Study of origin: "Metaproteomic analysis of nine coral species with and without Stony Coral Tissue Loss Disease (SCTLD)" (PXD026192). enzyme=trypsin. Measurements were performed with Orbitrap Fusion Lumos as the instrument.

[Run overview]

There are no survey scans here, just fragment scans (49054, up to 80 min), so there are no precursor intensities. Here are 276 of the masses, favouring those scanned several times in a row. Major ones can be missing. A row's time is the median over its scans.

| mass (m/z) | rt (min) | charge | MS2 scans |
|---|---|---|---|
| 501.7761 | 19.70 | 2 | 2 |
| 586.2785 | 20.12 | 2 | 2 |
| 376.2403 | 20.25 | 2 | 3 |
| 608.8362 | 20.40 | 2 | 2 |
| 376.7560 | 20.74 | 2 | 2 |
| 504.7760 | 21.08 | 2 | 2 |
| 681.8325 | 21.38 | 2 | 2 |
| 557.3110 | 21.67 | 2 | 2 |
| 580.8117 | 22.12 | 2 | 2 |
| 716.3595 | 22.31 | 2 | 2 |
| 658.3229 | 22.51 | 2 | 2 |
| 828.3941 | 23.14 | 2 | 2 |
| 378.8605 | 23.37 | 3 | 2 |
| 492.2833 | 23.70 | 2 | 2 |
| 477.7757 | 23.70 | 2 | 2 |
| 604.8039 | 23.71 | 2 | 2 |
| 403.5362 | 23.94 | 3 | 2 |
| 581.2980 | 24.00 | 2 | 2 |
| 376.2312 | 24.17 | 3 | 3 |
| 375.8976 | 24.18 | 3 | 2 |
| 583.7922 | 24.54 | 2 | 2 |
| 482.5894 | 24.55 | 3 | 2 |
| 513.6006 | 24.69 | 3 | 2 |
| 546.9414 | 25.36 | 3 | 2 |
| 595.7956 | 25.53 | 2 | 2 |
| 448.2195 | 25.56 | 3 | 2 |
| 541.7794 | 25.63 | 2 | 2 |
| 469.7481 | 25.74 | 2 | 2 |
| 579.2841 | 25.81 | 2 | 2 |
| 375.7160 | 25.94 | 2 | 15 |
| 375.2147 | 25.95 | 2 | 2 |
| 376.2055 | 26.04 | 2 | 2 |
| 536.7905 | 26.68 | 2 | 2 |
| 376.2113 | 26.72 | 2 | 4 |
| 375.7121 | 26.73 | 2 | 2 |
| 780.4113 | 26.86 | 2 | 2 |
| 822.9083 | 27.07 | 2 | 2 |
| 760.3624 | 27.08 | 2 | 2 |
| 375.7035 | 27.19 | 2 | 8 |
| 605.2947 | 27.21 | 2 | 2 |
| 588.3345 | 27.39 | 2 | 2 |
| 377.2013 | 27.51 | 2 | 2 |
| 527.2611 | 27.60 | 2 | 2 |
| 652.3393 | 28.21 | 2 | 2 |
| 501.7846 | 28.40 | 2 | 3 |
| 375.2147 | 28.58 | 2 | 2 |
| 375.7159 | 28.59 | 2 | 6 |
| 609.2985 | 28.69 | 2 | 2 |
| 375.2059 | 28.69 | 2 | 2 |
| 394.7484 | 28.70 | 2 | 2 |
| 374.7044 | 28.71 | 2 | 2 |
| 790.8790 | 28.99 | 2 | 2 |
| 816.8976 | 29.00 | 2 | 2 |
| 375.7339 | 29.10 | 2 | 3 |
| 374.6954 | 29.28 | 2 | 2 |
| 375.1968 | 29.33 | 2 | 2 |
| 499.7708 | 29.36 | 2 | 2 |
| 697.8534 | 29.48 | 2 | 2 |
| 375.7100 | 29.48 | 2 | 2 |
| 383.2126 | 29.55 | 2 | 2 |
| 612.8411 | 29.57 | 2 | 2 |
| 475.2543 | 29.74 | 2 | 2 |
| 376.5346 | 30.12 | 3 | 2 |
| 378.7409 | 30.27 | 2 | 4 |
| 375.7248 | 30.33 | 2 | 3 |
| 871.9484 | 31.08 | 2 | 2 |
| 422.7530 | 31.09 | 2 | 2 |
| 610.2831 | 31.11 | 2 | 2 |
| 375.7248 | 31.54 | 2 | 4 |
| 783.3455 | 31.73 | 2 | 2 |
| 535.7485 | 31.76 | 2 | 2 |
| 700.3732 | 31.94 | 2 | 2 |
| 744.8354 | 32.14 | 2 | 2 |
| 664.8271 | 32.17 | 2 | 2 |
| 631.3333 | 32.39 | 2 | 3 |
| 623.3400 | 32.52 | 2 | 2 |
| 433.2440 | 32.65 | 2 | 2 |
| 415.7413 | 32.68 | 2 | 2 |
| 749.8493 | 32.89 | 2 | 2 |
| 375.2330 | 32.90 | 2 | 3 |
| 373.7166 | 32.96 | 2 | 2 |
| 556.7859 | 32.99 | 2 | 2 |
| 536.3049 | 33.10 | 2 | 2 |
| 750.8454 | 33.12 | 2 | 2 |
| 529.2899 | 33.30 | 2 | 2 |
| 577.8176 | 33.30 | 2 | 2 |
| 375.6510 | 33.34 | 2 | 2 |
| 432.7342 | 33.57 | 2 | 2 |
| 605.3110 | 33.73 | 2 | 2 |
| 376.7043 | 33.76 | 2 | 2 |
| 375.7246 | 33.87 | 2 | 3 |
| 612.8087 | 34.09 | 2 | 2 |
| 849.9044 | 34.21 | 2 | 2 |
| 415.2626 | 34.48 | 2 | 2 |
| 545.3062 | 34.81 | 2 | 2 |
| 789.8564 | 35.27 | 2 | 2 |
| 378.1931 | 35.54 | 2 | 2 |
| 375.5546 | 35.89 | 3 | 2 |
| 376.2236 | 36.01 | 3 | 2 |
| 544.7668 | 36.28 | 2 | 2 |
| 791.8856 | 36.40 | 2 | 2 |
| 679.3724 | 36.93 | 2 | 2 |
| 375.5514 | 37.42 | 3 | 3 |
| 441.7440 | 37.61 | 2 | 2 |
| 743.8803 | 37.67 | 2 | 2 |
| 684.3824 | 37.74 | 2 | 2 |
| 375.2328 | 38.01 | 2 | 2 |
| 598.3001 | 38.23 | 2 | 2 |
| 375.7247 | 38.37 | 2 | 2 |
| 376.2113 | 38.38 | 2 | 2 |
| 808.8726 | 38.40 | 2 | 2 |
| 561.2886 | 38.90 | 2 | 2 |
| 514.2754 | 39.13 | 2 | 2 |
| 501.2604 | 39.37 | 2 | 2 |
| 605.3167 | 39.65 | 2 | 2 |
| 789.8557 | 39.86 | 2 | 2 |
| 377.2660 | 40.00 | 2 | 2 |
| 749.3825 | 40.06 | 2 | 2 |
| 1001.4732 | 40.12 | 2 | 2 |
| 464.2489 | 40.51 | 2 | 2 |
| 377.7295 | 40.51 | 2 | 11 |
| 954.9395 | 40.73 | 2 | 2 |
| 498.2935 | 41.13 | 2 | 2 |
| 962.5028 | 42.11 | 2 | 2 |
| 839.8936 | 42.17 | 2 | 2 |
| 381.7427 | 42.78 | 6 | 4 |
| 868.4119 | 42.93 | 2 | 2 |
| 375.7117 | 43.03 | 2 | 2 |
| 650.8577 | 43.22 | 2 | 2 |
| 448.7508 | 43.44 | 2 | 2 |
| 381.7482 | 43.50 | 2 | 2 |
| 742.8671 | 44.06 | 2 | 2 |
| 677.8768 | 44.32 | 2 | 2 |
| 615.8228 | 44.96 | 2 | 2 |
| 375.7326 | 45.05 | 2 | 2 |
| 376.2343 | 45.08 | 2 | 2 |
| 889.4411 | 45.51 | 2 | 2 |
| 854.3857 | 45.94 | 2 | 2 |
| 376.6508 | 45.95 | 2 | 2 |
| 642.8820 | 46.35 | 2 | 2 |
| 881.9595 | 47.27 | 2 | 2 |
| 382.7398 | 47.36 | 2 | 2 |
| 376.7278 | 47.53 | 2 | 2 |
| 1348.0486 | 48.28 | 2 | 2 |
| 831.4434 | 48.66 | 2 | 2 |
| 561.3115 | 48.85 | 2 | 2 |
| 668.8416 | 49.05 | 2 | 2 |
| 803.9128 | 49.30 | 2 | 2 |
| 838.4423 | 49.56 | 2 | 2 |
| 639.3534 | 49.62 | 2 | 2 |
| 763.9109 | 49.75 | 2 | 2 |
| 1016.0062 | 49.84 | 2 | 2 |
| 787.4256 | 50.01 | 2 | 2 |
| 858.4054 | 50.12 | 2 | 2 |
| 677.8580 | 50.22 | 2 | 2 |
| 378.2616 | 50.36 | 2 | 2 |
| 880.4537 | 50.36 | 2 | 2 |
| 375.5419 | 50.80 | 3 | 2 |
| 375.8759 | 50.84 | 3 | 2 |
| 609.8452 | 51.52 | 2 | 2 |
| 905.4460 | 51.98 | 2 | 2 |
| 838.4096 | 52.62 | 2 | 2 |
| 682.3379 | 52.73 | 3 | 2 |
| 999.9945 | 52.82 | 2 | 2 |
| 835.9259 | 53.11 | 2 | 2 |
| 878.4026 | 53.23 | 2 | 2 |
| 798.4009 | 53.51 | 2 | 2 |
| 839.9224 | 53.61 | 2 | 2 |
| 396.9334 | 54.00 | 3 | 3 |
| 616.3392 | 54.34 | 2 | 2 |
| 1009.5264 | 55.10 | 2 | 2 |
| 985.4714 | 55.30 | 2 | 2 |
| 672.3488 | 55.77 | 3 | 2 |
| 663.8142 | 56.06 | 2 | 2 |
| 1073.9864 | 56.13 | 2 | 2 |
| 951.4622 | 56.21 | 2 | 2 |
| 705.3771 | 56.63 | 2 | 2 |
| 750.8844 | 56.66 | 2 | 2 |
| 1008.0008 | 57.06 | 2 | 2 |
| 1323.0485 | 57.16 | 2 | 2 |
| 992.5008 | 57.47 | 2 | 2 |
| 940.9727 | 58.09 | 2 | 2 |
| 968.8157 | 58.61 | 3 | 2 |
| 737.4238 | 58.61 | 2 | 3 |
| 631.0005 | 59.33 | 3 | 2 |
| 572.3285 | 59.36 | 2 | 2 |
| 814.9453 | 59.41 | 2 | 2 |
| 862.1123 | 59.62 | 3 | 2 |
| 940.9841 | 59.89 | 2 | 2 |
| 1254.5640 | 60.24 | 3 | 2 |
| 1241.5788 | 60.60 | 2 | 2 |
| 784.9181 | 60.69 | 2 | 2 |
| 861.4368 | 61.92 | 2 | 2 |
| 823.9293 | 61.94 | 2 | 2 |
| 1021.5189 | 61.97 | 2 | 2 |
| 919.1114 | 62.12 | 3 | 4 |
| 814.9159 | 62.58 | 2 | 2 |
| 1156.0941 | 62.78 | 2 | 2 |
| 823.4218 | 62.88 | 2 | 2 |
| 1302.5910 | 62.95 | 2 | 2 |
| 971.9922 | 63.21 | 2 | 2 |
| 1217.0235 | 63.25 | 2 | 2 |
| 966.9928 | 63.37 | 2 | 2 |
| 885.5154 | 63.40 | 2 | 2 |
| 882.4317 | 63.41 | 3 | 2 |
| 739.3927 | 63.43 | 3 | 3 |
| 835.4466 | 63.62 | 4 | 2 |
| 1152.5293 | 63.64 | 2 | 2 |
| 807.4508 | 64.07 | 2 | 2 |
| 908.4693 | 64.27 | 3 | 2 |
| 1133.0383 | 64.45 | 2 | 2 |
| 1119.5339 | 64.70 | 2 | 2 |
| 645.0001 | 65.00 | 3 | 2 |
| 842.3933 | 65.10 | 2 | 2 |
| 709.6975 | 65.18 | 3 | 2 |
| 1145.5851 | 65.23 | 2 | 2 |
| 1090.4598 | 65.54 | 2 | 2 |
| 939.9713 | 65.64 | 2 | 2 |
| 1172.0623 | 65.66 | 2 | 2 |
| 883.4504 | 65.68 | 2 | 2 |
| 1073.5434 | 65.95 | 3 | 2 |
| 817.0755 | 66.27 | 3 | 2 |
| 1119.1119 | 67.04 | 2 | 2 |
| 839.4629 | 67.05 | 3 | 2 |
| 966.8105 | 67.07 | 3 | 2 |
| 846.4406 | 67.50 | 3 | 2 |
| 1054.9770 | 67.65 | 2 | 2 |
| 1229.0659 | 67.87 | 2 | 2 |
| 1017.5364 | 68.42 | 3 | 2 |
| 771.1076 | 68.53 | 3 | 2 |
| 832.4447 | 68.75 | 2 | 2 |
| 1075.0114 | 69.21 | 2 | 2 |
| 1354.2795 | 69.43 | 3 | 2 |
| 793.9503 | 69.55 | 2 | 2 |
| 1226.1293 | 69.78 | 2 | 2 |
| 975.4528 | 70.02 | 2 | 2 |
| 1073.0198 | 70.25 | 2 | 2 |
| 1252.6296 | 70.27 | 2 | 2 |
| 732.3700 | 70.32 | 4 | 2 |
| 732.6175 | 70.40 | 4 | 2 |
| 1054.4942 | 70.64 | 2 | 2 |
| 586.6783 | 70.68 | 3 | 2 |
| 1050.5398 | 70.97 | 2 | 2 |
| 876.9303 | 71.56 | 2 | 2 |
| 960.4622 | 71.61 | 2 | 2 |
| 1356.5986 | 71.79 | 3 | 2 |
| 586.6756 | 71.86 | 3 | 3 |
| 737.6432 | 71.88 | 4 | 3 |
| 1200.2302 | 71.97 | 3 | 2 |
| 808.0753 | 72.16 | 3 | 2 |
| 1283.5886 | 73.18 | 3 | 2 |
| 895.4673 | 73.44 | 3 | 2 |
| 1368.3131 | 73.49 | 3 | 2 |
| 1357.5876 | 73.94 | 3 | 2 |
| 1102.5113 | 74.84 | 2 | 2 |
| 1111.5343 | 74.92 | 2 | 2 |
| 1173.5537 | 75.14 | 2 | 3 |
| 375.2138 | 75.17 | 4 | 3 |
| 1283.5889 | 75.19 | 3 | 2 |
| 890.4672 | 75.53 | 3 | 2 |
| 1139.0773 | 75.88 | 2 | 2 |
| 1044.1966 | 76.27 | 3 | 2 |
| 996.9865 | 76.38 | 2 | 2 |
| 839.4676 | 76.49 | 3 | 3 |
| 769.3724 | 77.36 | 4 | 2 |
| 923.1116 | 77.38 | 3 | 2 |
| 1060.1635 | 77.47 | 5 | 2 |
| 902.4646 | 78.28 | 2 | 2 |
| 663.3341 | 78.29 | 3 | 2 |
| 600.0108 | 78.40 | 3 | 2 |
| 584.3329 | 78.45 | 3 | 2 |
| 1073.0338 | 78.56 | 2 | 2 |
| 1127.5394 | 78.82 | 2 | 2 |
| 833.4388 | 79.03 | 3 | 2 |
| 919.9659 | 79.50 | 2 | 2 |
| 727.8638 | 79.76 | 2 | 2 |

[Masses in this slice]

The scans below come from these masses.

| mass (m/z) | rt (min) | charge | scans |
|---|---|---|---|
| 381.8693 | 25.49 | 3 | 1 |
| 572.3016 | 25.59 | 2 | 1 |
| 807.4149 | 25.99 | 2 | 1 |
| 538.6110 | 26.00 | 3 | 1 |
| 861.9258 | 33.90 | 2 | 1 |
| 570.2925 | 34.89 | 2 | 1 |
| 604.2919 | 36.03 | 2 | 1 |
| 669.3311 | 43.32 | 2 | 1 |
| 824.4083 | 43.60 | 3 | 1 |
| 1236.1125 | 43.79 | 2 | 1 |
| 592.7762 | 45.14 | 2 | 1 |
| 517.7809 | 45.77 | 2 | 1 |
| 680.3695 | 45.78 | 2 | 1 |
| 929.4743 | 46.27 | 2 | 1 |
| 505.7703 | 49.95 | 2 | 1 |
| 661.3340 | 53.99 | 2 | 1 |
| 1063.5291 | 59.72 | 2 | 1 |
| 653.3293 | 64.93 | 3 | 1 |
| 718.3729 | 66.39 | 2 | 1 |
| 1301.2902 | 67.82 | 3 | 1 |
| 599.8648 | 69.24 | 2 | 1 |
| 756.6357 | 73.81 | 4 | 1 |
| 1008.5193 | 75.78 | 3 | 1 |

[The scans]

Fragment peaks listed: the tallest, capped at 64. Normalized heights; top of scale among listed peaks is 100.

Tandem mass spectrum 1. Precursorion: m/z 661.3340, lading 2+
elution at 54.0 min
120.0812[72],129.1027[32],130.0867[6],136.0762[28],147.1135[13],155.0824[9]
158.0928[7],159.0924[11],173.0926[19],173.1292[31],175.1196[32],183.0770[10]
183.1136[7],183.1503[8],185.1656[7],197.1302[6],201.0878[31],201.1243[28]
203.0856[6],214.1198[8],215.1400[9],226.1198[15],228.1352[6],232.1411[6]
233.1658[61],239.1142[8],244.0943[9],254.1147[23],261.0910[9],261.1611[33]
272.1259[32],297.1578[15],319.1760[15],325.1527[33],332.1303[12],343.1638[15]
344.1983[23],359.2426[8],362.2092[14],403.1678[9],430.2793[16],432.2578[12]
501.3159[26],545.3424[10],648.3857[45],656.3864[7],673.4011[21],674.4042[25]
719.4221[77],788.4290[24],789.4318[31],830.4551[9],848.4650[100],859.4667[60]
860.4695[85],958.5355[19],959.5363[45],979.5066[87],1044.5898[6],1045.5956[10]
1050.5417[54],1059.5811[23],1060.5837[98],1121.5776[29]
Fragment matches:
- 175.1196: y1
- 359.2426: y3
- 430.2793: y4
- 501.3159: y5
- 648.3857: y6
- 719.4221: y7
- 848.4650: y8
- 979.5066: y9
- 1050.5417: y10
- 1121.5776: y11
- 201.0878: b2
- 272.1259: b3
- 343.1638: b4
- 158.0928: y1-NH3
- 830.4551: y8-H2O
- 183.0770: b2-H2O
- 254.1147: b3-H2O
- 325.1527: b4-H2O
- 173.0926: a2
- 203.0856: internal AM
- 214.1198: internal AAA
- 261.0910: internal ME
- 332.1303: internal AME
- 403.1678: internal AAME
- 120.0812: imm(F)
Rank 1: EAAAMEAFAAALR
Probability correct: 0.99

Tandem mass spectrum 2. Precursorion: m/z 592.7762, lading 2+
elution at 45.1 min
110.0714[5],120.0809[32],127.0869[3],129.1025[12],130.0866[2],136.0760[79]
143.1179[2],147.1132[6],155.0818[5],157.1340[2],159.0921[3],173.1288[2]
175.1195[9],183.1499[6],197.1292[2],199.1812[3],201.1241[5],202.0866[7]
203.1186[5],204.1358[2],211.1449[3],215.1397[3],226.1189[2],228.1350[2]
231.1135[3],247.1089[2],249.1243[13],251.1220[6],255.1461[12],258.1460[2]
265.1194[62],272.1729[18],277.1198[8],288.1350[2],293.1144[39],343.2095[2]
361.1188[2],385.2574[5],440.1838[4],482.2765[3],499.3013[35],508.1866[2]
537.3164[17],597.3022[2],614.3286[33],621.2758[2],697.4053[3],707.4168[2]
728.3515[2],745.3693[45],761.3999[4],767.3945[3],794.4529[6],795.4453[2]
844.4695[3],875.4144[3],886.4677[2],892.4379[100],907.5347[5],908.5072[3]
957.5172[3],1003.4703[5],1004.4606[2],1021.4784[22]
Fragment matches:
- 175.1195: y1
- 272.1729: y2
- 385.2574: y3
- 499.3013: y4
- 614.3286: y5
- 745.3693: y6
- 892.4379: y7
- 1021.4784: y8
- 293.1144: b2
- 440.1838: b3
- 255.1461: y2-NH3
- 482.2765: y4-NH3
- 597.3022: y5-NH3
- 875.4144: y7-NH3
- 1003.4703: y8-H2O
- 1004.4606: y8-NH3
- 265.1194: a2
- 183.1499: internal LP-CO
- 211.1449: internal LP
- 228.1350: internal NL
- 249.1243: internal EF-CO
- 277.1198: internal EF
- 361.1188: internal MDN
- 508.1866: internal FMDN
- 120.0809: imm(F)
- 136.0760: imm(Y)
Rank 1: YEFMDNLPR
Probability correct: 0.99

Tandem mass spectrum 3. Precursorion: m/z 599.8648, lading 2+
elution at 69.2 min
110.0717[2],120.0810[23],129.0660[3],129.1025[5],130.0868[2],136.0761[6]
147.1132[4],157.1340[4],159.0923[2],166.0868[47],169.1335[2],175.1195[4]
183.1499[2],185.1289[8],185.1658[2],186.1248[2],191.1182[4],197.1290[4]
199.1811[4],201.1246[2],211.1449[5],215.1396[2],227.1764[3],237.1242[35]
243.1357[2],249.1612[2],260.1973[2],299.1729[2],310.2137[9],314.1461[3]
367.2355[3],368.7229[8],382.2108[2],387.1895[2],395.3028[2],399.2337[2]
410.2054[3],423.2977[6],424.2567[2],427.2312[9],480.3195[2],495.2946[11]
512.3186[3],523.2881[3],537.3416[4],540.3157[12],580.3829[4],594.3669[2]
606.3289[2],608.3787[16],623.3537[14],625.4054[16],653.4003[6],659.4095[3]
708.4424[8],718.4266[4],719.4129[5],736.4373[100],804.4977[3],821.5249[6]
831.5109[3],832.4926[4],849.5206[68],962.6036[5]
Fragment matches:
- 166.0868: y1
- 237.1242: y2
- 719.4129: y7
- 211.1449: b2
- 310.2137: b3
- 423.2977: b4
- 480.3195: b5
- 537.3416: b6
- 608.3787: b7
- 736.4373: b8
- 849.5206: b9
- 962.6036: b10
- 718.4266: b8-H2O
- 831.5109: b9-H2O
- 832.4926: b9-NH3
- 183.1499: a2
- 395.3028: a4
- 580.3829: a7
- 708.4424: a8
- 821.5249: a9
- 129.0660: internal GA
- 157.1340: internal IA-CO
- 169.1335: internal PV-CO
- 185.1289: internal IA
- 197.1290: internal PV
- 199.1811: internal II-CO
- 227.1764: internal II
- 299.1729: internal LGGA
- 314.1461: internal GGAQ
- 367.2355: internal PVLG
- 424.2567: internal PVLGG
- 495.2946: internal PVLGGA
- 120.0810: imm(F)
Rank 1: IPVLGGAQIIAF
Probability correct: 0.50
Also possible: LPVLGGAQIIAF, 0.50
Leucine and isoleucine cannot be told apart here.

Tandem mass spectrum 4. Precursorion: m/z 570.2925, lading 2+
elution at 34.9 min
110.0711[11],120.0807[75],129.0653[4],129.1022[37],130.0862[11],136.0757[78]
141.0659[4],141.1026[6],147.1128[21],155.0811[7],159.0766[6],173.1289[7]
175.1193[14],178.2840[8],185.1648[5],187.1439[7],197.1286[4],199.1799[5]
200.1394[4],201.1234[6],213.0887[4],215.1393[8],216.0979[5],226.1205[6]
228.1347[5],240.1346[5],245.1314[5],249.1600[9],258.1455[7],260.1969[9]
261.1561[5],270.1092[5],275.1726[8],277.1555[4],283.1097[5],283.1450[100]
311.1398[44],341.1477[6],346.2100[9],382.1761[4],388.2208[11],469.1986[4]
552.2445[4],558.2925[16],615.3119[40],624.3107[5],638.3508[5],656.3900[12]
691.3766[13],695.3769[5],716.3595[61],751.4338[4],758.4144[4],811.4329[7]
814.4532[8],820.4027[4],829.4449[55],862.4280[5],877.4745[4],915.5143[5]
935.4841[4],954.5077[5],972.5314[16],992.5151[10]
Fragment matches:
- 147.1128: y1
- 275.1726: y2
- 346.2100: y3
- 558.2925: y5
- 615.3119: y6
- 716.3595: y7
- 829.4449: y8
- 992.5151: y9
- 311.1398: b2
- 129.1022: y1-H2O
- 130.0862: y1-NH3
- 258.1455: y2-NH3
- 811.4329: y8-H2O
- 283.1450: a2
- 141.0659: internal TG-H2O
- 155.0811: internal GP
- 159.0766: internal TG
- 187.1439: internal LT-CO
- 197.1286: internal LT-H2O
- 213.0887: internal PD
- 215.1393: internal LT
- 249.1600: internal YL-CO
- 270.1092: internal GPD
- 277.1555: internal YL
- 341.1477: internal GPDA
- 120.0807: imm(F)
- 136.0757: imm(Y)
Rank 1: FYLTGPDAQK
Probability correct: 0.99

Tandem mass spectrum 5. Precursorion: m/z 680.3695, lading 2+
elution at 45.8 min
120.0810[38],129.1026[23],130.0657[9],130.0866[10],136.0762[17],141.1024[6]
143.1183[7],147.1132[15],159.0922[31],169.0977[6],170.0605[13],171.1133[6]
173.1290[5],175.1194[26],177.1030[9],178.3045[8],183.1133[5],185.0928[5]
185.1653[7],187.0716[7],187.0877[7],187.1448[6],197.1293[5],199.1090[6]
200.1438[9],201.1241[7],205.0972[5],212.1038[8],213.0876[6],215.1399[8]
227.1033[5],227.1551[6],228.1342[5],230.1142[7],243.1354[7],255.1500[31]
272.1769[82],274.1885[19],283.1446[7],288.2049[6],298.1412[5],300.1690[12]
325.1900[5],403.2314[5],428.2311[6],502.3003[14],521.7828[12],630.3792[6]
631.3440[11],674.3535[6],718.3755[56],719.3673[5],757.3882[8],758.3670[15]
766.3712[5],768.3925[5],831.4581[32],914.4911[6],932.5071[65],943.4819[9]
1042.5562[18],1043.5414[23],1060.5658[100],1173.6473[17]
Fragment matches:
- 175.1194: y1
- 274.1885: y2
- 403.2314: y3
- 502.3003: y4
- 631.3440: y5
- 718.3755: y6
- 831.4581: y7
- 932.5071: y8
- 1060.5658: y9
- 1173.6473: y10
- 300.1690: b2
- 428.2311: b3
- 914.4911: y8-H2O
- 1042.5562: y9-H2O
- 1043.5414: y9-NH3
- 521.7828: y9-H2O²⁺
- 272.1769: a2
- 173.1290: internal LS-CO
- 183.1133: internal LS-H2O
- 187.1448: internal TL-CO
- 197.1293: internal TL-H2O
- 201.1241: internal LS
- 212.1038: internal QT-H2O
- 215.1399: internal TL
- 230.1142: internal QT
- 159.0922: imm(W)
Rank 1: WIQTLSEVEVR
Probability correct: 0.99

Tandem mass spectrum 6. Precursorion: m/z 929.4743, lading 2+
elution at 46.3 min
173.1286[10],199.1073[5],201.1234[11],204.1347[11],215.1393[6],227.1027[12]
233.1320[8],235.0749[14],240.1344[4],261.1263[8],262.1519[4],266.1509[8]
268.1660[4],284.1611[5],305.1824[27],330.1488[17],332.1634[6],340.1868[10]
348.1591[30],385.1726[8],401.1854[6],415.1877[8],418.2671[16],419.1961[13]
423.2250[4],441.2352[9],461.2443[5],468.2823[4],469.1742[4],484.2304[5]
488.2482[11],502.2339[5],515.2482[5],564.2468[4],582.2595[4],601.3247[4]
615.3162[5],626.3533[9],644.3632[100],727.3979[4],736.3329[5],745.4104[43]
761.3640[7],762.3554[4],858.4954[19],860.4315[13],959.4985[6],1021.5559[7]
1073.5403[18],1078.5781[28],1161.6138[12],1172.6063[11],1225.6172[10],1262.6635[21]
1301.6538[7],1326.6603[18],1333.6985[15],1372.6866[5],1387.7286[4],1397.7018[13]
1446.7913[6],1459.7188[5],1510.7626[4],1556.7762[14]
Fragment matches:
- 204.1347: y2
- 305.1824: y3
- 418.2671: y4
- 644.3632: y6
- 745.4104: y7
- 858.4954: y8
- 1021.5559: y9
- 1078.5781: y10
- 1225.6172: y11
- 1326.6603: y12
- 1397.7018: y13
- 201.1234: b2
- 348.1591: b3
- 461.2443: b4
- 626.3533: y6-H2O
- 727.3979: y7-H2O
- 1161.6138: y11-CH4SO
- 1262.6635: y12-CH4SO
- 1333.6985: y13-CH4SO
- 1446.7913: y14-CH4SO
- 284.1611: b3-CH4SO
- 330.1488: b3-H2O
- 468.2823: b5-CH4SO
- 615.3162: b6-H2O
- 762.3554: b7-H2O
- 173.1286: a2
- 199.1073: internal TP
- 215.1393: internal IT
- 227.1027: internal PE
- 233.1320: internal M[Oxidation]L-CO
- 235.0749: internal SM[Oxidation]
- 261.1263: internal M[Oxidation]L
- 332.1634: internal M[Oxidation]LA
- 340.1868: internal PEI
- 419.1961: internal SM[Oxidation]LA
- 441.2352: internal ITPE
- 469.1742: internal TM[Oxidation]GY
Rank 1: ISM[Oxidation]LATM[Oxidation]GYITPEITGK
Probability correct: 0.99

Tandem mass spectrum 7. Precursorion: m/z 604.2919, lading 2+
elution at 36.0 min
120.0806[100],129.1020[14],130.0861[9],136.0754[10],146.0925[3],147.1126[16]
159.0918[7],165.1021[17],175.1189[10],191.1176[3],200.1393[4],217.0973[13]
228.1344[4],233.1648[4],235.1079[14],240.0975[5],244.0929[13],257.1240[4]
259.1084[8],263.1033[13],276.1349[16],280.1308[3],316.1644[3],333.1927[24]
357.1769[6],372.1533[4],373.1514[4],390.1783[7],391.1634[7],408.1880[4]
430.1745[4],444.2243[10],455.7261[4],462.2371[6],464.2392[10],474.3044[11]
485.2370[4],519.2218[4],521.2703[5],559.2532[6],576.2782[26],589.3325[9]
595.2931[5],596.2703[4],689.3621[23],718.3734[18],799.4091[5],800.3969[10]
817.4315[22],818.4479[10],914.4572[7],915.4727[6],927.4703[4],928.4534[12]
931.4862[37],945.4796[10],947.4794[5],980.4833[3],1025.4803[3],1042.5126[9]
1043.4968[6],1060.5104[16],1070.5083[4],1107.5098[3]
Fragment matches:
- 147.1126: y1
- 333.1927: y2
- 462.2371: y3
- 576.2782: y4
- 689.3621: y5
- 817.4315: y6
- 945.4796: y7
- 1060.5104: y8
- 263.1033: b2
- 391.1634: b3
- 519.2218: b4
- 129.1020: y1-H2O
- 130.0861: y1-NH3
- 316.1644: y2-NH3
- 444.2243: y3-H2O
- 559.2532: y4-NH3
- 280.1308: y4-NH3²⁺
- 799.4091: y6-H2O
- 800.3969: y6-NH3
- 927.4703: y7-H2O
- 928.4534: y7-NH3
- 464.2392: y7-H2O²⁺
- 373.1514: b3-H2O
- 235.1079: a2
- 595.2931: parent-H2O²⁺
- 200.1393: internal IN-CO
- 228.1344: internal IN
- 244.0929: internal DQ
- 257.1240: internal QQ
- 357.1769: internal INE
- 372.1533: internal DQQ
- 430.1745: internal NEW
- 485.2370: internal DQQI
- 120.0806: imm(F)
- 159.0918: imm(W)
Rank 1: FDQQINEWK
Probability correct: 0.99

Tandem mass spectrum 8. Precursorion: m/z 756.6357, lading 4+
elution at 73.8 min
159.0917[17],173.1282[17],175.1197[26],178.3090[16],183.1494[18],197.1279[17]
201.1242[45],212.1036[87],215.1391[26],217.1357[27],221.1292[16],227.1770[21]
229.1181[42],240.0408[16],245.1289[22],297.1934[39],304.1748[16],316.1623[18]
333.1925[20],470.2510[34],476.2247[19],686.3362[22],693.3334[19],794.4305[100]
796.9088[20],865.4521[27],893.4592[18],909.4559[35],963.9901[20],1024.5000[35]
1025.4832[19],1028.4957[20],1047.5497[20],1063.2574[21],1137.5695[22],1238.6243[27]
Fragment matches:
- 175.1197: y1
- 333.1925: y3
- 470.2510: y4
- 794.4305: y7
- 909.4559: y8
- 1024.5000: y9
- 1137.5695: y10
- 1238.6243: y11
- 693.3334: y12²⁺
- 229.1181: b2
- 245.1289: y2-NH3
- 316.1623: y3-NH3
- 201.1242: a2
- 197.1279: internal TL-H2O
- 215.1391: internal TL
- 227.1770: internal LL
Rank 1: DLVM[Oxidation]LLYETSLLSSGFTLDDPQVHASR
Probability correct: 0.90

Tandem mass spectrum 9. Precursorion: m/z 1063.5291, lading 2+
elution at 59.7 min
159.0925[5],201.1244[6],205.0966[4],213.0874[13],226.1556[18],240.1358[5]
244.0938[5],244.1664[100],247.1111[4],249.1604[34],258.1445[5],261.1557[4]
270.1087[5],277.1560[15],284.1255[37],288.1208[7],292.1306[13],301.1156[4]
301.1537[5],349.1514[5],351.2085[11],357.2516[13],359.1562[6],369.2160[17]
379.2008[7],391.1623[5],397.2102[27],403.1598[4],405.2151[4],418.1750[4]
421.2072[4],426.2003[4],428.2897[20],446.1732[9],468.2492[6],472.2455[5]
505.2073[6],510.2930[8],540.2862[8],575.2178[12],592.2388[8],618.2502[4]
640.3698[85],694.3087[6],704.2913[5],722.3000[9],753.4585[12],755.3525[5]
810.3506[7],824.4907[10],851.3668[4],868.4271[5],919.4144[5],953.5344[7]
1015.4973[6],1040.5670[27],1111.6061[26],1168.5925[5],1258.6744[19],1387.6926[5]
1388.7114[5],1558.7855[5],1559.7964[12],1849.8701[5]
Fragment matches:
- 244.1664: y2
- 357.2516: y3
- 428.2897: y4
- 640.3698: y6
- 753.4585: y7
- 824.4907: y8
- 953.5344: y9
- 1040.5670: y10
- 1111.6061: y11
- 1258.6744: y12
- 1558.7855: y15
- 277.1560: b2
- 421.2072: b4
- 226.1556: y2-H2O
- 851.3668: b8-NH3
- 249.1604: a2
- 201.1244: internal LS
- 205.0966: internal GF
- 213.0874: internal PD
- 240.1358: internal LSG-H2O
- 244.0938: internal NE
- 258.1445: internal LSG
- 270.1087: internal ASE-H2O
- 284.1255: internal PDA
- 288.1208: internal ASE
- 292.1306: internal SGF
- 301.1156: internal GNE
- 349.1514: internal SGFG
- 359.1562: internal ASEA
- 391.1623: internal NEF
- 397.2102: internal ALPD
- 405.2151: internal LSGF
Rank 1: YLSGFGNEFASEALPDALPK
Probability correct: 0.99

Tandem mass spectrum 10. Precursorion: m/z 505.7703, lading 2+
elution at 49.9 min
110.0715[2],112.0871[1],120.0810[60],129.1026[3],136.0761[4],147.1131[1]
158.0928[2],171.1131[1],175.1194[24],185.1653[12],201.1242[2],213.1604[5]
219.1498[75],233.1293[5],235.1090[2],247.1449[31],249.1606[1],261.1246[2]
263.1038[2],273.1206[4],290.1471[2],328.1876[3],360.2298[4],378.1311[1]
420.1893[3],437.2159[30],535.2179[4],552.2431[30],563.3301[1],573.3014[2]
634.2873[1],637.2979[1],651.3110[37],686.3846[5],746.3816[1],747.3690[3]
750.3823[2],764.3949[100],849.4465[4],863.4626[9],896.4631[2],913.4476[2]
Fragment matches:
- 175.1194: y1
- 290.1471: y2
- 437.2159: y3
- 552.2431: y4
- 651.3110: y5
- 764.3949: y6
- 863.4626: y7
- 247.1449: b2
- 360.2298: b3
- 158.0928: y1-NH3
- 273.1206: y2-NH3
- 420.1893: y3-NH3
- 535.2179: y4-NH3
- 634.2873: y5-NH3
- 746.3816: y6-H2O
- 747.3690: y6-NH3
- 219.1498: a2
- 185.1653: internal VL-CO
- 213.1604: internal VL
- 235.1090: internal DF-CO
- 263.1038: internal DF
- 328.1876: internal LVD
- 378.1311: internal DFD
- 112.0871: imm(R-NH3)
- 120.0810: imm(F)
Rank 1: FVLVDFDR
Probability correct: 0.99

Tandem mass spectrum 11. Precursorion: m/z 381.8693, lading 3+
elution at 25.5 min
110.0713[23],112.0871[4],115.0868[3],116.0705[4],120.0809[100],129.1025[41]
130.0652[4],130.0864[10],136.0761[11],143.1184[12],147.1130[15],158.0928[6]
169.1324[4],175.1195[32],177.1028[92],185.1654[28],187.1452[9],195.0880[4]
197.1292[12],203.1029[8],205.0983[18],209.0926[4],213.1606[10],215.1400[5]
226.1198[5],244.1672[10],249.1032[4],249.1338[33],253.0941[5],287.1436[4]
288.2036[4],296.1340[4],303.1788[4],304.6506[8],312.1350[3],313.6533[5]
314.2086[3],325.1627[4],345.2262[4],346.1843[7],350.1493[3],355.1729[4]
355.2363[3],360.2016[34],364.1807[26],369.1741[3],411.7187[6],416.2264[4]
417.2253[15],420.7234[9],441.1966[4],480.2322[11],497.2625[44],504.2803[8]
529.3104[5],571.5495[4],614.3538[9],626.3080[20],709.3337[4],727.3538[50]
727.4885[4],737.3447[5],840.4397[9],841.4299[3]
Fragment matches:
- 175.1195: y1
- 303.1788: y2
- 360.2016: y3
- 497.2625: y4
- 249.1338: y4²⁺
- 626.3080: y5
- 313.6533: y5²⁺
- 727.3538: y6
- 364.1807: y6²⁺
- 840.4397: y7
- 420.7234: y7²⁺
- 205.0983: b2
- 841.4299: b8
- 158.0928: y1-NH3
- 480.2322: y4-NH3
- 304.6506: y5-H2O²⁺
- 709.3337: y6-H2O
- 355.1729: y6-H2O²⁺
- 411.7187: y7-H2O²⁺
- 177.1028: a2
- 185.1654: internal VL-CO
- 187.1452: internal LT-CO
- 195.0880: internal HG
- 197.1292: internal LT-H2O
- 213.1606: internal VL
- 215.1400: internal LT
- 314.2086: internal VLT
- 110.0713: imm(H)
- 112.0871: imm(R-NH3)
- 120.0809: imm(F)
Rank 1: GFVLTEHGQR
Probability correct: 0.99

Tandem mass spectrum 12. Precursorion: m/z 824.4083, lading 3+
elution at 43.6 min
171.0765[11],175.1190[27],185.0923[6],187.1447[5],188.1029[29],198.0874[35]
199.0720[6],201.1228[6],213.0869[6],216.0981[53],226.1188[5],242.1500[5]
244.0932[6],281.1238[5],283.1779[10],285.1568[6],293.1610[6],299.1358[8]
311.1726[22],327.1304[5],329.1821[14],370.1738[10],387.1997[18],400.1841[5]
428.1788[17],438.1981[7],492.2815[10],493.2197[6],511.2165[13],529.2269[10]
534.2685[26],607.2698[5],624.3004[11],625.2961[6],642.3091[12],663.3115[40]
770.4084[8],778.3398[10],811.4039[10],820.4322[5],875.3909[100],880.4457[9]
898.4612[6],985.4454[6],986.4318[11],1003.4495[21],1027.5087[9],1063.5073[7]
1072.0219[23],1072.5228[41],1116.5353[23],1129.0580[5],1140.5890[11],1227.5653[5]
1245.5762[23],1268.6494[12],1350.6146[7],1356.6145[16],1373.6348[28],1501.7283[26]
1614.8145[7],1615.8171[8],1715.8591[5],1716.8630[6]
Fragment matches:
- 175.1190: y1
- 387.1997: y3
- 534.2685: y4
- 663.3115: y5
- 778.3398: y6
- 875.3909: y7
- 438.1981: y7²⁺
- 1003.4495: y8
- 1116.5353: y9
- 1245.5762: y10
- 1373.6348: y11
- 1501.7283: y12
- 1614.8145: y13
- 1715.8591: y14
- 1072.0219: y18²⁺
- 216.0981: b2
- 329.1821: b3
- 370.1738: y3-NH3
- 985.4454: y8-H2O
- 986.4318: y8-NH3
- 493.2197: y8-H2O²⁺
- 1227.5653: y10-H2O
- 1356.6145: y11-NH3
- 1063.5073: y18-NH3²⁺
- 198.0874: b2-H2O
- 199.0720: b2-NH3
- 311.1726: b3-H2O
- 188.1029: a2
- 185.0923: internal PS
- 213.0869: internal PD
- 226.1188: internal QP
- 242.1500: internal LQ
- 244.0932: internal NE
- 281.1238: internal PSN-H2O
- 299.1358: internal PSN
- 428.1788: internal PSNE
- 529.2269: internal PSNET
- 642.3091: internal PSNETL
- 1072.5228: y18²⁺ iso1
- 1615.8171: y13 iso1
- 1716.8630: y14 iso1
Rank 1: NTLPSNETLKQELQPDEFPDR
Probability correct: 0.99

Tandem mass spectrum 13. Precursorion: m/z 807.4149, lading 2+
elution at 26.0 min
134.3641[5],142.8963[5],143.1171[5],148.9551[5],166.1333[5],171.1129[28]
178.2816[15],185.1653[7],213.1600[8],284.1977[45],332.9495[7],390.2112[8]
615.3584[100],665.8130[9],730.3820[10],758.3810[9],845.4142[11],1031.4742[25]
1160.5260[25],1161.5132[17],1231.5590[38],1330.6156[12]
Fragment matches:
- 390.2112: y4
- 615.3584: y6
- 730.3820: y7
- 845.4142: y8
- 1031.4742: y10
- 1160.5260: y11
- 1231.5590: y12
- 1330.6156: y13
- 665.8130: y13²⁺
- 171.1129: b2
- 284.1977: b3
- 143.1171: a2
- 185.1653: internal IV-CO
- 213.1600: internal IV
Rank 1: VAIVAEGEDDPKGTGR
Probability correct: 0.99

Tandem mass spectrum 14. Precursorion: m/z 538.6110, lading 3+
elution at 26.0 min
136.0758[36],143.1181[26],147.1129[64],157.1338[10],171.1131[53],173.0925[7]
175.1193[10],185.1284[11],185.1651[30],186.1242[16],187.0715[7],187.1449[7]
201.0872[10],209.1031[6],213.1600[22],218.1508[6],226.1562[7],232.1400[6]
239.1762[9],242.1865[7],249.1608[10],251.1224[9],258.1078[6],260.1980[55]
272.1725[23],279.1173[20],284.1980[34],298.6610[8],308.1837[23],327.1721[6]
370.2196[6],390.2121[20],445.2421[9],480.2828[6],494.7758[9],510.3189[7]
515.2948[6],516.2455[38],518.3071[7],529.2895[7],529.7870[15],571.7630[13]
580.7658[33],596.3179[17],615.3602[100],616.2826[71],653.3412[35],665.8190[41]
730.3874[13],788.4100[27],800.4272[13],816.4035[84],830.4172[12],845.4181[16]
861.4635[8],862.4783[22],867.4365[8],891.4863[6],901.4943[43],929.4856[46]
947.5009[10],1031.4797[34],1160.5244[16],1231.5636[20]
The same neutral mass as scan 13, in a different charge state and at about the same time. Recurring here: scan 13's y4, y6, y7, y8, y10, y11, y12 and y13²⁺.
Fragment matches:
- 175.1193: y1
- 232.1400: y2
- 390.2121: y4
- 518.3071: y5
- 615.3602: y6
- 308.1837: y6²⁺
- 730.3874: y7
- 845.4181: y8
- 1031.4797: y10
- 516.2455: y10²⁺
- 1160.5244: y11
- 580.7658: y11²⁺
- 1231.5636: y12
- 616.2826: y12²⁺
- 665.8190: y13²⁺
- 171.1131: b2
- 284.1980: b3
- 571.7630: y11-H2O²⁺
- 143.1181: a2
- 157.1338: internal AI-CO
- 173.0925: internal AE-CO
- 185.1284: internal AI
- 185.1651: internal IV-CO
- 186.1242: internal KG
- 187.0715: internal EG
- 201.0872: internal AE
- 213.1600: internal IV
- 226.1562: internal PK
- 258.1078: internal AEG
Rank 1: VAIVAEGEDDPKGTGR
Probability correct: 0.99

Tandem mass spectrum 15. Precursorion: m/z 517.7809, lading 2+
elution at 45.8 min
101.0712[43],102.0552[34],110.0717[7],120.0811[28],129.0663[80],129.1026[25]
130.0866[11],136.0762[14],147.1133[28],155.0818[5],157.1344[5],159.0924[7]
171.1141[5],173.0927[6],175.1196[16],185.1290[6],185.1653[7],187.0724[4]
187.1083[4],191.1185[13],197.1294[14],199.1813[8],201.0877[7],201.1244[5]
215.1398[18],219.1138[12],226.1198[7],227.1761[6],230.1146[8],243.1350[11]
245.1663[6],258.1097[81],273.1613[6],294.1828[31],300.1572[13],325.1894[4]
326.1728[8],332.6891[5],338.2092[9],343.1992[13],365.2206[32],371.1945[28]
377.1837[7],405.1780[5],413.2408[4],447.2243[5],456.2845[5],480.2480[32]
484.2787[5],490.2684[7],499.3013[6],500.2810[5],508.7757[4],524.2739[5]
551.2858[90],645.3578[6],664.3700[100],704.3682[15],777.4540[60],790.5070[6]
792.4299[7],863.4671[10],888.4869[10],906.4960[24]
Fragment matches:
- 147.1133: y1
- 294.1828: y2
- 365.2206: y3
- 480.2480: y4
- 551.2858: y5
- 664.3700: y6
- 332.6891: y6²⁺
- 777.4540: y7
- 906.4960: y8
- 129.0663: b2
- 258.1097: b3
- 371.1945: b4
- 484.2787: b5
- 129.1026: y1-H2O
- 130.0866: y1-NH3
- 888.4869: y8-H2O
- 101.0712: a2
- 230.1146: a3
- 343.1992: a4
- 456.2845: a5
- 508.7757: parent-H2O²⁺
- 157.1344: internal LA-CO
- 173.0927: internal AE-CO
- 185.1290: internal LA
- 187.0724: internal AN[Deamidated]
- 191.1185: internal AF-CO
- 199.1813: internal LL-CO
- 201.0877: internal AE
- 215.1398: internal EL-CO
- 219.1138: internal AF
- 227.1761: internal LL
- 243.1350: internal EL
- 300.1572: internal LAN[Deamidated]
- 405.1780: internal AN[Deamidated]AF
- 413.2408: internal LLAN[Deamidated]
- 102.0552: imm(E)
- 120.0811: imm(F)
Rank 1: GAELLAN[Deamidated]AFK
Probability correct: 0.99

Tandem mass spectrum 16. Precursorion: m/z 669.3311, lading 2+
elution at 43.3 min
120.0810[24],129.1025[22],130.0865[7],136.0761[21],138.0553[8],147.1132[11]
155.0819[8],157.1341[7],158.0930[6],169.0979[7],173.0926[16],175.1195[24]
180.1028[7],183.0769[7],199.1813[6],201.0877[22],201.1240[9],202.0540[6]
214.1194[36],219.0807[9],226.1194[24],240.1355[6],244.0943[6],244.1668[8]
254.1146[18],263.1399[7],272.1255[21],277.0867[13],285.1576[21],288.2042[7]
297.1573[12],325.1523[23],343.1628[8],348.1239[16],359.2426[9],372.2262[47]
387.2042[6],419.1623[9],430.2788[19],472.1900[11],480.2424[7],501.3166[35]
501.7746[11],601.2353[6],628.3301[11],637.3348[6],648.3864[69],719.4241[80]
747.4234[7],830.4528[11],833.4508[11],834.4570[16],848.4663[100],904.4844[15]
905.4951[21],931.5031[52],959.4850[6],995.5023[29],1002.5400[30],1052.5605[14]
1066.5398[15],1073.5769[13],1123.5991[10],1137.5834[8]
Compared with scan 1, this peptide measures about 15.99 Da heavier. Shared peaks include that scan's b4, y1, y3, y4, y5, y6, y7 and y8. Moved by the same mass: that scan's y9 to 995.5023, y10 to 1066.5398, y11 to 1137.5834.
Fragment matches:
- 175.1195: y1
- 288.2042: y2
- 359.2426: y3
- 430.2788: y4
- 501.3166: y5
- 648.3864: y6
- 719.4241: y7
- 848.4663: y8
- 995.5023: y9
- 1066.5398: y10
- 1137.5834: y11
- 201.0877: b2
- 272.1255: b3
- 343.1628: b4
- 158.0930: y1-NH3
- 830.4528: y8-H2O
- 931.5031: y9-CH4SO
- 1002.5400: y10-CH4SO
- 1073.5769: y11-CH4SO
- 183.0769: b2-H2O
- 254.1146: b3-H2O
- 325.1523: b4-H2O
- 472.1900: b5-H2O
- 601.2353: b6-H2O
- 173.0926: a2
- 637.3348: parent-CH4SO²⁺
- 214.1194: internal AAA
- 219.0807: internal AM[Oxidation]
- 277.0867: internal M[Oxidation]E
- 348.1239: internal AM[Oxidation]E
- 419.1623: internal AAM[Oxidation]E
- 120.0810: imm(F)
Rank 1: EAAAM[Oxidation]EAFAAALR
Probability correct: 0.99

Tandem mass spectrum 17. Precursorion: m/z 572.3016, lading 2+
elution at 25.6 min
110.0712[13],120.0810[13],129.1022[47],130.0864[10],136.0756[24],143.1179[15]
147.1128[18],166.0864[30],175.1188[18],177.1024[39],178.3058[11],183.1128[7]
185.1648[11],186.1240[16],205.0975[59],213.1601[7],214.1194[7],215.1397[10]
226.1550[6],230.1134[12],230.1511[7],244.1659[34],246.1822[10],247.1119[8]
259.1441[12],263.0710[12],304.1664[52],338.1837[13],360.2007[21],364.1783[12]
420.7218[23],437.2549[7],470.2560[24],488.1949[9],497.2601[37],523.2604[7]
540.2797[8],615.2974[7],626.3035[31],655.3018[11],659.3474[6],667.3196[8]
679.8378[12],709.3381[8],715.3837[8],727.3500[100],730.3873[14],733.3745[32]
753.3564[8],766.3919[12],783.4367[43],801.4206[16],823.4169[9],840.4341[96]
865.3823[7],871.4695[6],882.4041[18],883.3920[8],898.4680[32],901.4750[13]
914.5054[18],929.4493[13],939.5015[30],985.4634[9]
The same neutral mass as scan 11, at another charge and at about the same time. Shared peaks include scan 11's y1, y3, y4, y5, y6, y6²⁺, y7 and y7²⁺.
Fragment matches:
- 175.1188: y1
- 360.2007: y3
- 497.2601: y4
- 626.3035: y5
- 727.3500: y6
- 364.1783: y6²⁺
- 840.4341: y7
- 420.7218: y7²⁺
- 939.5015: y8
- 470.2560: y8²⁺
- 205.0975: b2
- 304.1664: b3
- 709.3381: y6-H2O
- 766.3919: b7-H2O
- 823.4169: b8-H2O
- 177.1024: a2
- 185.1648: internal VL-CO
- 213.1601: internal VL
- 215.1397: internal LT
- 110.0712: imm(H)
- 120.0810: imm(F)
Rank 1: GFVLTEHGQR
Probability correct: 0.99

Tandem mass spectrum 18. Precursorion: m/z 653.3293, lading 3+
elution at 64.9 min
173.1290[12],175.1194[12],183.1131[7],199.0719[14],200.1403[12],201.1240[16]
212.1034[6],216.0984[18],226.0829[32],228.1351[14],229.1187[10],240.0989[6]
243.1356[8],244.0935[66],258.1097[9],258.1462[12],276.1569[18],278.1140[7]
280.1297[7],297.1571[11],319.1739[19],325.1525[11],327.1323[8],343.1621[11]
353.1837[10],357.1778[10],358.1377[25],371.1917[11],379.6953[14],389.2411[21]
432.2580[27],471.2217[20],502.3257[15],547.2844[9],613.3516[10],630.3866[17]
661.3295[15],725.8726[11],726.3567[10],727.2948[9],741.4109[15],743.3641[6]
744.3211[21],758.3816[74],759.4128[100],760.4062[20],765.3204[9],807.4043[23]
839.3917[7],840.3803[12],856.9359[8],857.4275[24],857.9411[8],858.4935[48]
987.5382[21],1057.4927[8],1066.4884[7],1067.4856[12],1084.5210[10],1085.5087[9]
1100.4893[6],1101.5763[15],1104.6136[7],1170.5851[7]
Fragment matches: no ion series assigned
Rank 1: not identified

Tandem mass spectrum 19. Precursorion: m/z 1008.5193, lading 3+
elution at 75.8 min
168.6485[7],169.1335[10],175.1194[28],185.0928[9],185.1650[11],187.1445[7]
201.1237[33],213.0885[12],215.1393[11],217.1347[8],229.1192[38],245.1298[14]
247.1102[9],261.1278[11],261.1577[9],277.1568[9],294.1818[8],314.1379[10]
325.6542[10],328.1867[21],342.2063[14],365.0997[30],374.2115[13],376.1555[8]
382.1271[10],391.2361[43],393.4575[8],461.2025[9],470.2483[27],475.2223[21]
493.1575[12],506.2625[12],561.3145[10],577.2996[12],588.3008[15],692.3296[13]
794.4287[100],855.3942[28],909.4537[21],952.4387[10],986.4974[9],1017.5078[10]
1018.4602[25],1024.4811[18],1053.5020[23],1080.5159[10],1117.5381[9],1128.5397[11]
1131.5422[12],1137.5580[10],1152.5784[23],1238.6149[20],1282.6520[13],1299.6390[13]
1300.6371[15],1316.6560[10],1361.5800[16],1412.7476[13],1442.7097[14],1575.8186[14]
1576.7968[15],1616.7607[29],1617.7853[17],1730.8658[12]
Same neutral mass as scan 8, in a different charge state, but 2 min later. Recurring here: that scan's b2, y1, y4, y7, y8, y9, y10 and y11.
Fragment matches:
- 175.1194: y1
- 470.2483: y4
- 794.4287: y7
- 909.4537: y8
- 1024.4811: y9
- 1137.5580: y10
- 1238.6149: y11
- 1442.7097: y13
- 1616.7607: y15
- 229.1192: b2
- 328.1867: b3
- 475.2223: b4
- 588.3008: b5
- 201.1237: a2
- 374.2115: internal M[Oxidation]LL
Rank 1: DLVM[Oxidation]LLYETSLLSSGFTLDDPQVHASR
Probability correct: 0.90

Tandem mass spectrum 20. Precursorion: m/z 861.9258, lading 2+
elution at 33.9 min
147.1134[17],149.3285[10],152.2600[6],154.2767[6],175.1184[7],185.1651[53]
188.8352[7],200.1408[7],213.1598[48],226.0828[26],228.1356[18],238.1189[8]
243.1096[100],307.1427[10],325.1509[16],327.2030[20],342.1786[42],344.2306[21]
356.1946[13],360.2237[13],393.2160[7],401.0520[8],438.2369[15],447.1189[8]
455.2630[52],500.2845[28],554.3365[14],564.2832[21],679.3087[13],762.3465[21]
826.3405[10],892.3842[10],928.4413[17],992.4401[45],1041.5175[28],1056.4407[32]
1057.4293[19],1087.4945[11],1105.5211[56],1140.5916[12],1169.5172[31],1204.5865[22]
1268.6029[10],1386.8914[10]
Fragment matches:
- 147.1134: y1
- 360.2237: y3
- 564.2832: y5
- 679.3087: y6
- 826.3405: y7
- 1056.4407: y9
- 1169.5172: y10
- 1268.6029: y11
- 213.1598: b2
- 327.2030: b3
- 455.2630: b4
- 554.3365: b5
- 500.2845: y5-CH4SO
- 762.3465: y7-CH4SO
- 992.4401: y9-CH4SO
- 1105.5211: y10-CH4SO
- 1204.5865: y11-CH4SO
- 438.2369: b4-NH3
- 185.1651: a2
- 342.1786: internal NQV
- 356.1946: internal INQ
Rank 1: VINQVLTEM[Oxidation]DGM[Oxidation]NVK
Probability correct: 0.99

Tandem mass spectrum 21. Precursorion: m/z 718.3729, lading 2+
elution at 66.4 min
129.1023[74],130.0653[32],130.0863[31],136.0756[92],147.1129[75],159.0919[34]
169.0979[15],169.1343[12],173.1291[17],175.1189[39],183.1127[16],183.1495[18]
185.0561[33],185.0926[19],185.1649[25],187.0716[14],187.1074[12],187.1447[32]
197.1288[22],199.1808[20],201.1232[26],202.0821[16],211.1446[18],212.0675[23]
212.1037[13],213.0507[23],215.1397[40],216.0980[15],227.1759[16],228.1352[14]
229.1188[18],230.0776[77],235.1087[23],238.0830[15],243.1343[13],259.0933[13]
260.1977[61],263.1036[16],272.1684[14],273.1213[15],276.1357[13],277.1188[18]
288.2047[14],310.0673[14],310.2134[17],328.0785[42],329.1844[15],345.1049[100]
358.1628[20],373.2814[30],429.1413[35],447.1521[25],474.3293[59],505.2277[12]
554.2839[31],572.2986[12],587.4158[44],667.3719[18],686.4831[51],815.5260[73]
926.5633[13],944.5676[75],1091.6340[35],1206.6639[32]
Fragment matches:
- 147.1129: y1
- 260.1977: y2
- 373.2814: y3
- 474.3293: y4
- 587.4158: y5
- 686.4831: y6
- 815.5260: y7
- 944.5676: y8
- 1091.6340: y9
- 1206.6639: y10
- 230.0776: b2
- 345.1049: b3
- 129.1023: y1-H2O
- 130.0863: y1-NH3
- 926.5633: y8-H2O
- 212.0675: b2-H2O
- 213.0507: b2-NH3
- 328.0785: b3-NH3
- 202.0821: a2
- 187.1447: internal IT-CO
- 197.1288: internal IT-H2O
- 199.1808: internal LI-CO
- 201.1232: internal EV-CO
- 215.1397: internal IT
- 227.1759: internal LI
- 229.1188: internal EV
- 235.1087: internal N[Deamidated]F-CO
- 259.0933: internal EE
- 263.1036: internal N[Deamidated]F
- 277.1188: internal FE
- 358.1628: internal EEV
- 505.2277: internal FEEV
Rank 1: DNN[Deamidated]FEEVITLIK
Probability correct: 0.90

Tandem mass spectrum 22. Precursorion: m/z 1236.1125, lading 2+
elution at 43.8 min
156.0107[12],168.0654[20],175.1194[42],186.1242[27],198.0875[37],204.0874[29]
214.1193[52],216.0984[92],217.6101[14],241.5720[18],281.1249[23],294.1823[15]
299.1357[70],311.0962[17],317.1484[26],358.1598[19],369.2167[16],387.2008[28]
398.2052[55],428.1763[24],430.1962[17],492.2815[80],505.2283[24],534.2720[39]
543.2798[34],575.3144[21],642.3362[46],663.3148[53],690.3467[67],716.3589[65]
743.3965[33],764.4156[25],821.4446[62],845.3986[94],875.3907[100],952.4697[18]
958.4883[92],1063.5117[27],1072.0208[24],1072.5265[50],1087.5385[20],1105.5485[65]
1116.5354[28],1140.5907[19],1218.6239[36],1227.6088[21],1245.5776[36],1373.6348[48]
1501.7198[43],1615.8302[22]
Same neutral mass as scan 12, in a different charge state and at about the same time. The peaks in common include scan 12's y4, y5, y7, y9, y10, y11, y12 and y18²⁺.
Fragment matches:
- 175.1194: y1
- 387.2008: y3
- 534.2720: y4
- 663.3148: y5
- 875.3907: y7
- 1116.5354: y9
- 1245.5776: y10
- 1373.6348: y11
- 1501.7198: y12
- 1072.0208: y18²⁺
- 216.0984: b2
- 1063.5117: y18-NH3²⁺
- 198.0875: b2-H2O
- 952.4697: b9-H2O
- 281.1249: internal PSN-H2O
- 299.1357: internal PSN
- 428.1763: internal PSNE
- 1072.5265: y18²⁺ iso1
Rank 1: NTLPSNETLKQELQPDEFPDR
Probability correct: 0.99

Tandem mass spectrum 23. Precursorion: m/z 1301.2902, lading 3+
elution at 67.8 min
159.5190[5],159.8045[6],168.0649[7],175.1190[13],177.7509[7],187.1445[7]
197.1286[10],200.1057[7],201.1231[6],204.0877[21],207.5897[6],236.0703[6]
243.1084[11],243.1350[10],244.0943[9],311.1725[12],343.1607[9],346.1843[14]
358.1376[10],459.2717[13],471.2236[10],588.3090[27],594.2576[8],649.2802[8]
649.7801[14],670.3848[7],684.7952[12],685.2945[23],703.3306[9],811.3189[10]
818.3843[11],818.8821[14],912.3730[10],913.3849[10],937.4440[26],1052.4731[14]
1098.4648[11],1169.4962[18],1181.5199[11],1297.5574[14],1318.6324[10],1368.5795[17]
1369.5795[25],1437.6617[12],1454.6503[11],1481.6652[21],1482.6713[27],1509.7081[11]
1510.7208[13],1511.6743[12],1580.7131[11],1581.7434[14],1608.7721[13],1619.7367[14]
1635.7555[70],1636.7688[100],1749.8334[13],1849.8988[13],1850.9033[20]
Fragment matches:
- 175.1190: y1
- 346.1843: y3
- 459.2717: y4
- 588.3090: y5
- 703.3306: y6
- 937.4440: y8
- 1052.4731: y9
- 1437.6617: y13
- 1635.7555: y15
- 818.3843: y15²⁺
- 1849.8988: y17
- 343.1607: b4
- 811.3189: b8
- 912.3730: b9
- 1098.4648: b10
- 1169.4962: b11
- 1297.5574: b12
- 649.2802: b12²⁺
- 1368.5795: b13
- 684.7952: b13²⁺
- 1481.6652: b14
- 1580.7131: b15
- 201.1231: internal SL
- 243.1084: internal GAN
- 243.1350: internal EL
- 244.0943: internal QD
- 358.1376: internal DGAN
- 649.7801: b12²⁺ iso1
- 685.2945: b13²⁺ iso1
- 818.8821: y15²⁺ iso1
- 1369.5795: b13 iso1
- 1482.6713: b14 iso1
- 1636.7688: y15 iso1
- 1850.9033: y17 iso1
Rank 1: AAAETDDHTWAQAIVDGANITLPTGSLQDAYDELGNR with an M+2 precursor
Probability correct: 0.95

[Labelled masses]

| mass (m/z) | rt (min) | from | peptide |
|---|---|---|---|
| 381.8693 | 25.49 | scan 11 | GFVLTEHGQR |
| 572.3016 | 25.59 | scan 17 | GFVLTEHGQR |
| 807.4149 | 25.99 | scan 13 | VAIVAEGEDDPKGTGR |
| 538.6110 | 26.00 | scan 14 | VAIVAEGEDDPKGTGR |
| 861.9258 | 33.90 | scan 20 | VINQVLTEM[Oxidation]DGM[Oxidation]NVK |
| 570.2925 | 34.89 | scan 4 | FYLTGPDAQK |
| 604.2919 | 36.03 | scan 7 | FDQQINEWK |
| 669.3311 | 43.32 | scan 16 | EAAAM[Oxidation]EAFAAALR |
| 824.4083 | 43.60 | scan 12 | NTLPSNETLKQELQPDEFPDR |
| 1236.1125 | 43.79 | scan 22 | NTLPSNETLKQELQPDEFPDR |
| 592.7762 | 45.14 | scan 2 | YEFMDNLPR |
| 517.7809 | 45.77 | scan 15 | GAELLAN[Deamidated]AFK |
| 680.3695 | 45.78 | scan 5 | WIQTLSEVEVR |
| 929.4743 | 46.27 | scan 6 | ISM[Oxidation]LATM[Oxidation]GYITPEITGK |
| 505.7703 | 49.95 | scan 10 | FVLVDFDR |
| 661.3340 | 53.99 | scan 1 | EAAAMEAFAAALR |
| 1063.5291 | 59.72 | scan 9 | YLSGFGNEFASEALPDALPK |
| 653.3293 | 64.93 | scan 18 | not assigned |
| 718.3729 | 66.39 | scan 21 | DNN[Deamidated]FEEVITLIK |
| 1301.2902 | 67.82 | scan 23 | AAAETDDHTWAQAIVDGANITLPTGSLQDAYDELGNR with an M+2 precursor |
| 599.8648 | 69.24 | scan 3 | IPVLGGAQIIAF (I or L uncertain) |
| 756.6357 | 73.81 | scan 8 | DLVM[Oxidation]LLYETSLLSSGFTLDDPQVHASR |
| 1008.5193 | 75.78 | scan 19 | DLVM[Oxidation]LLYETSLLSSGFTLDDPQVHASR |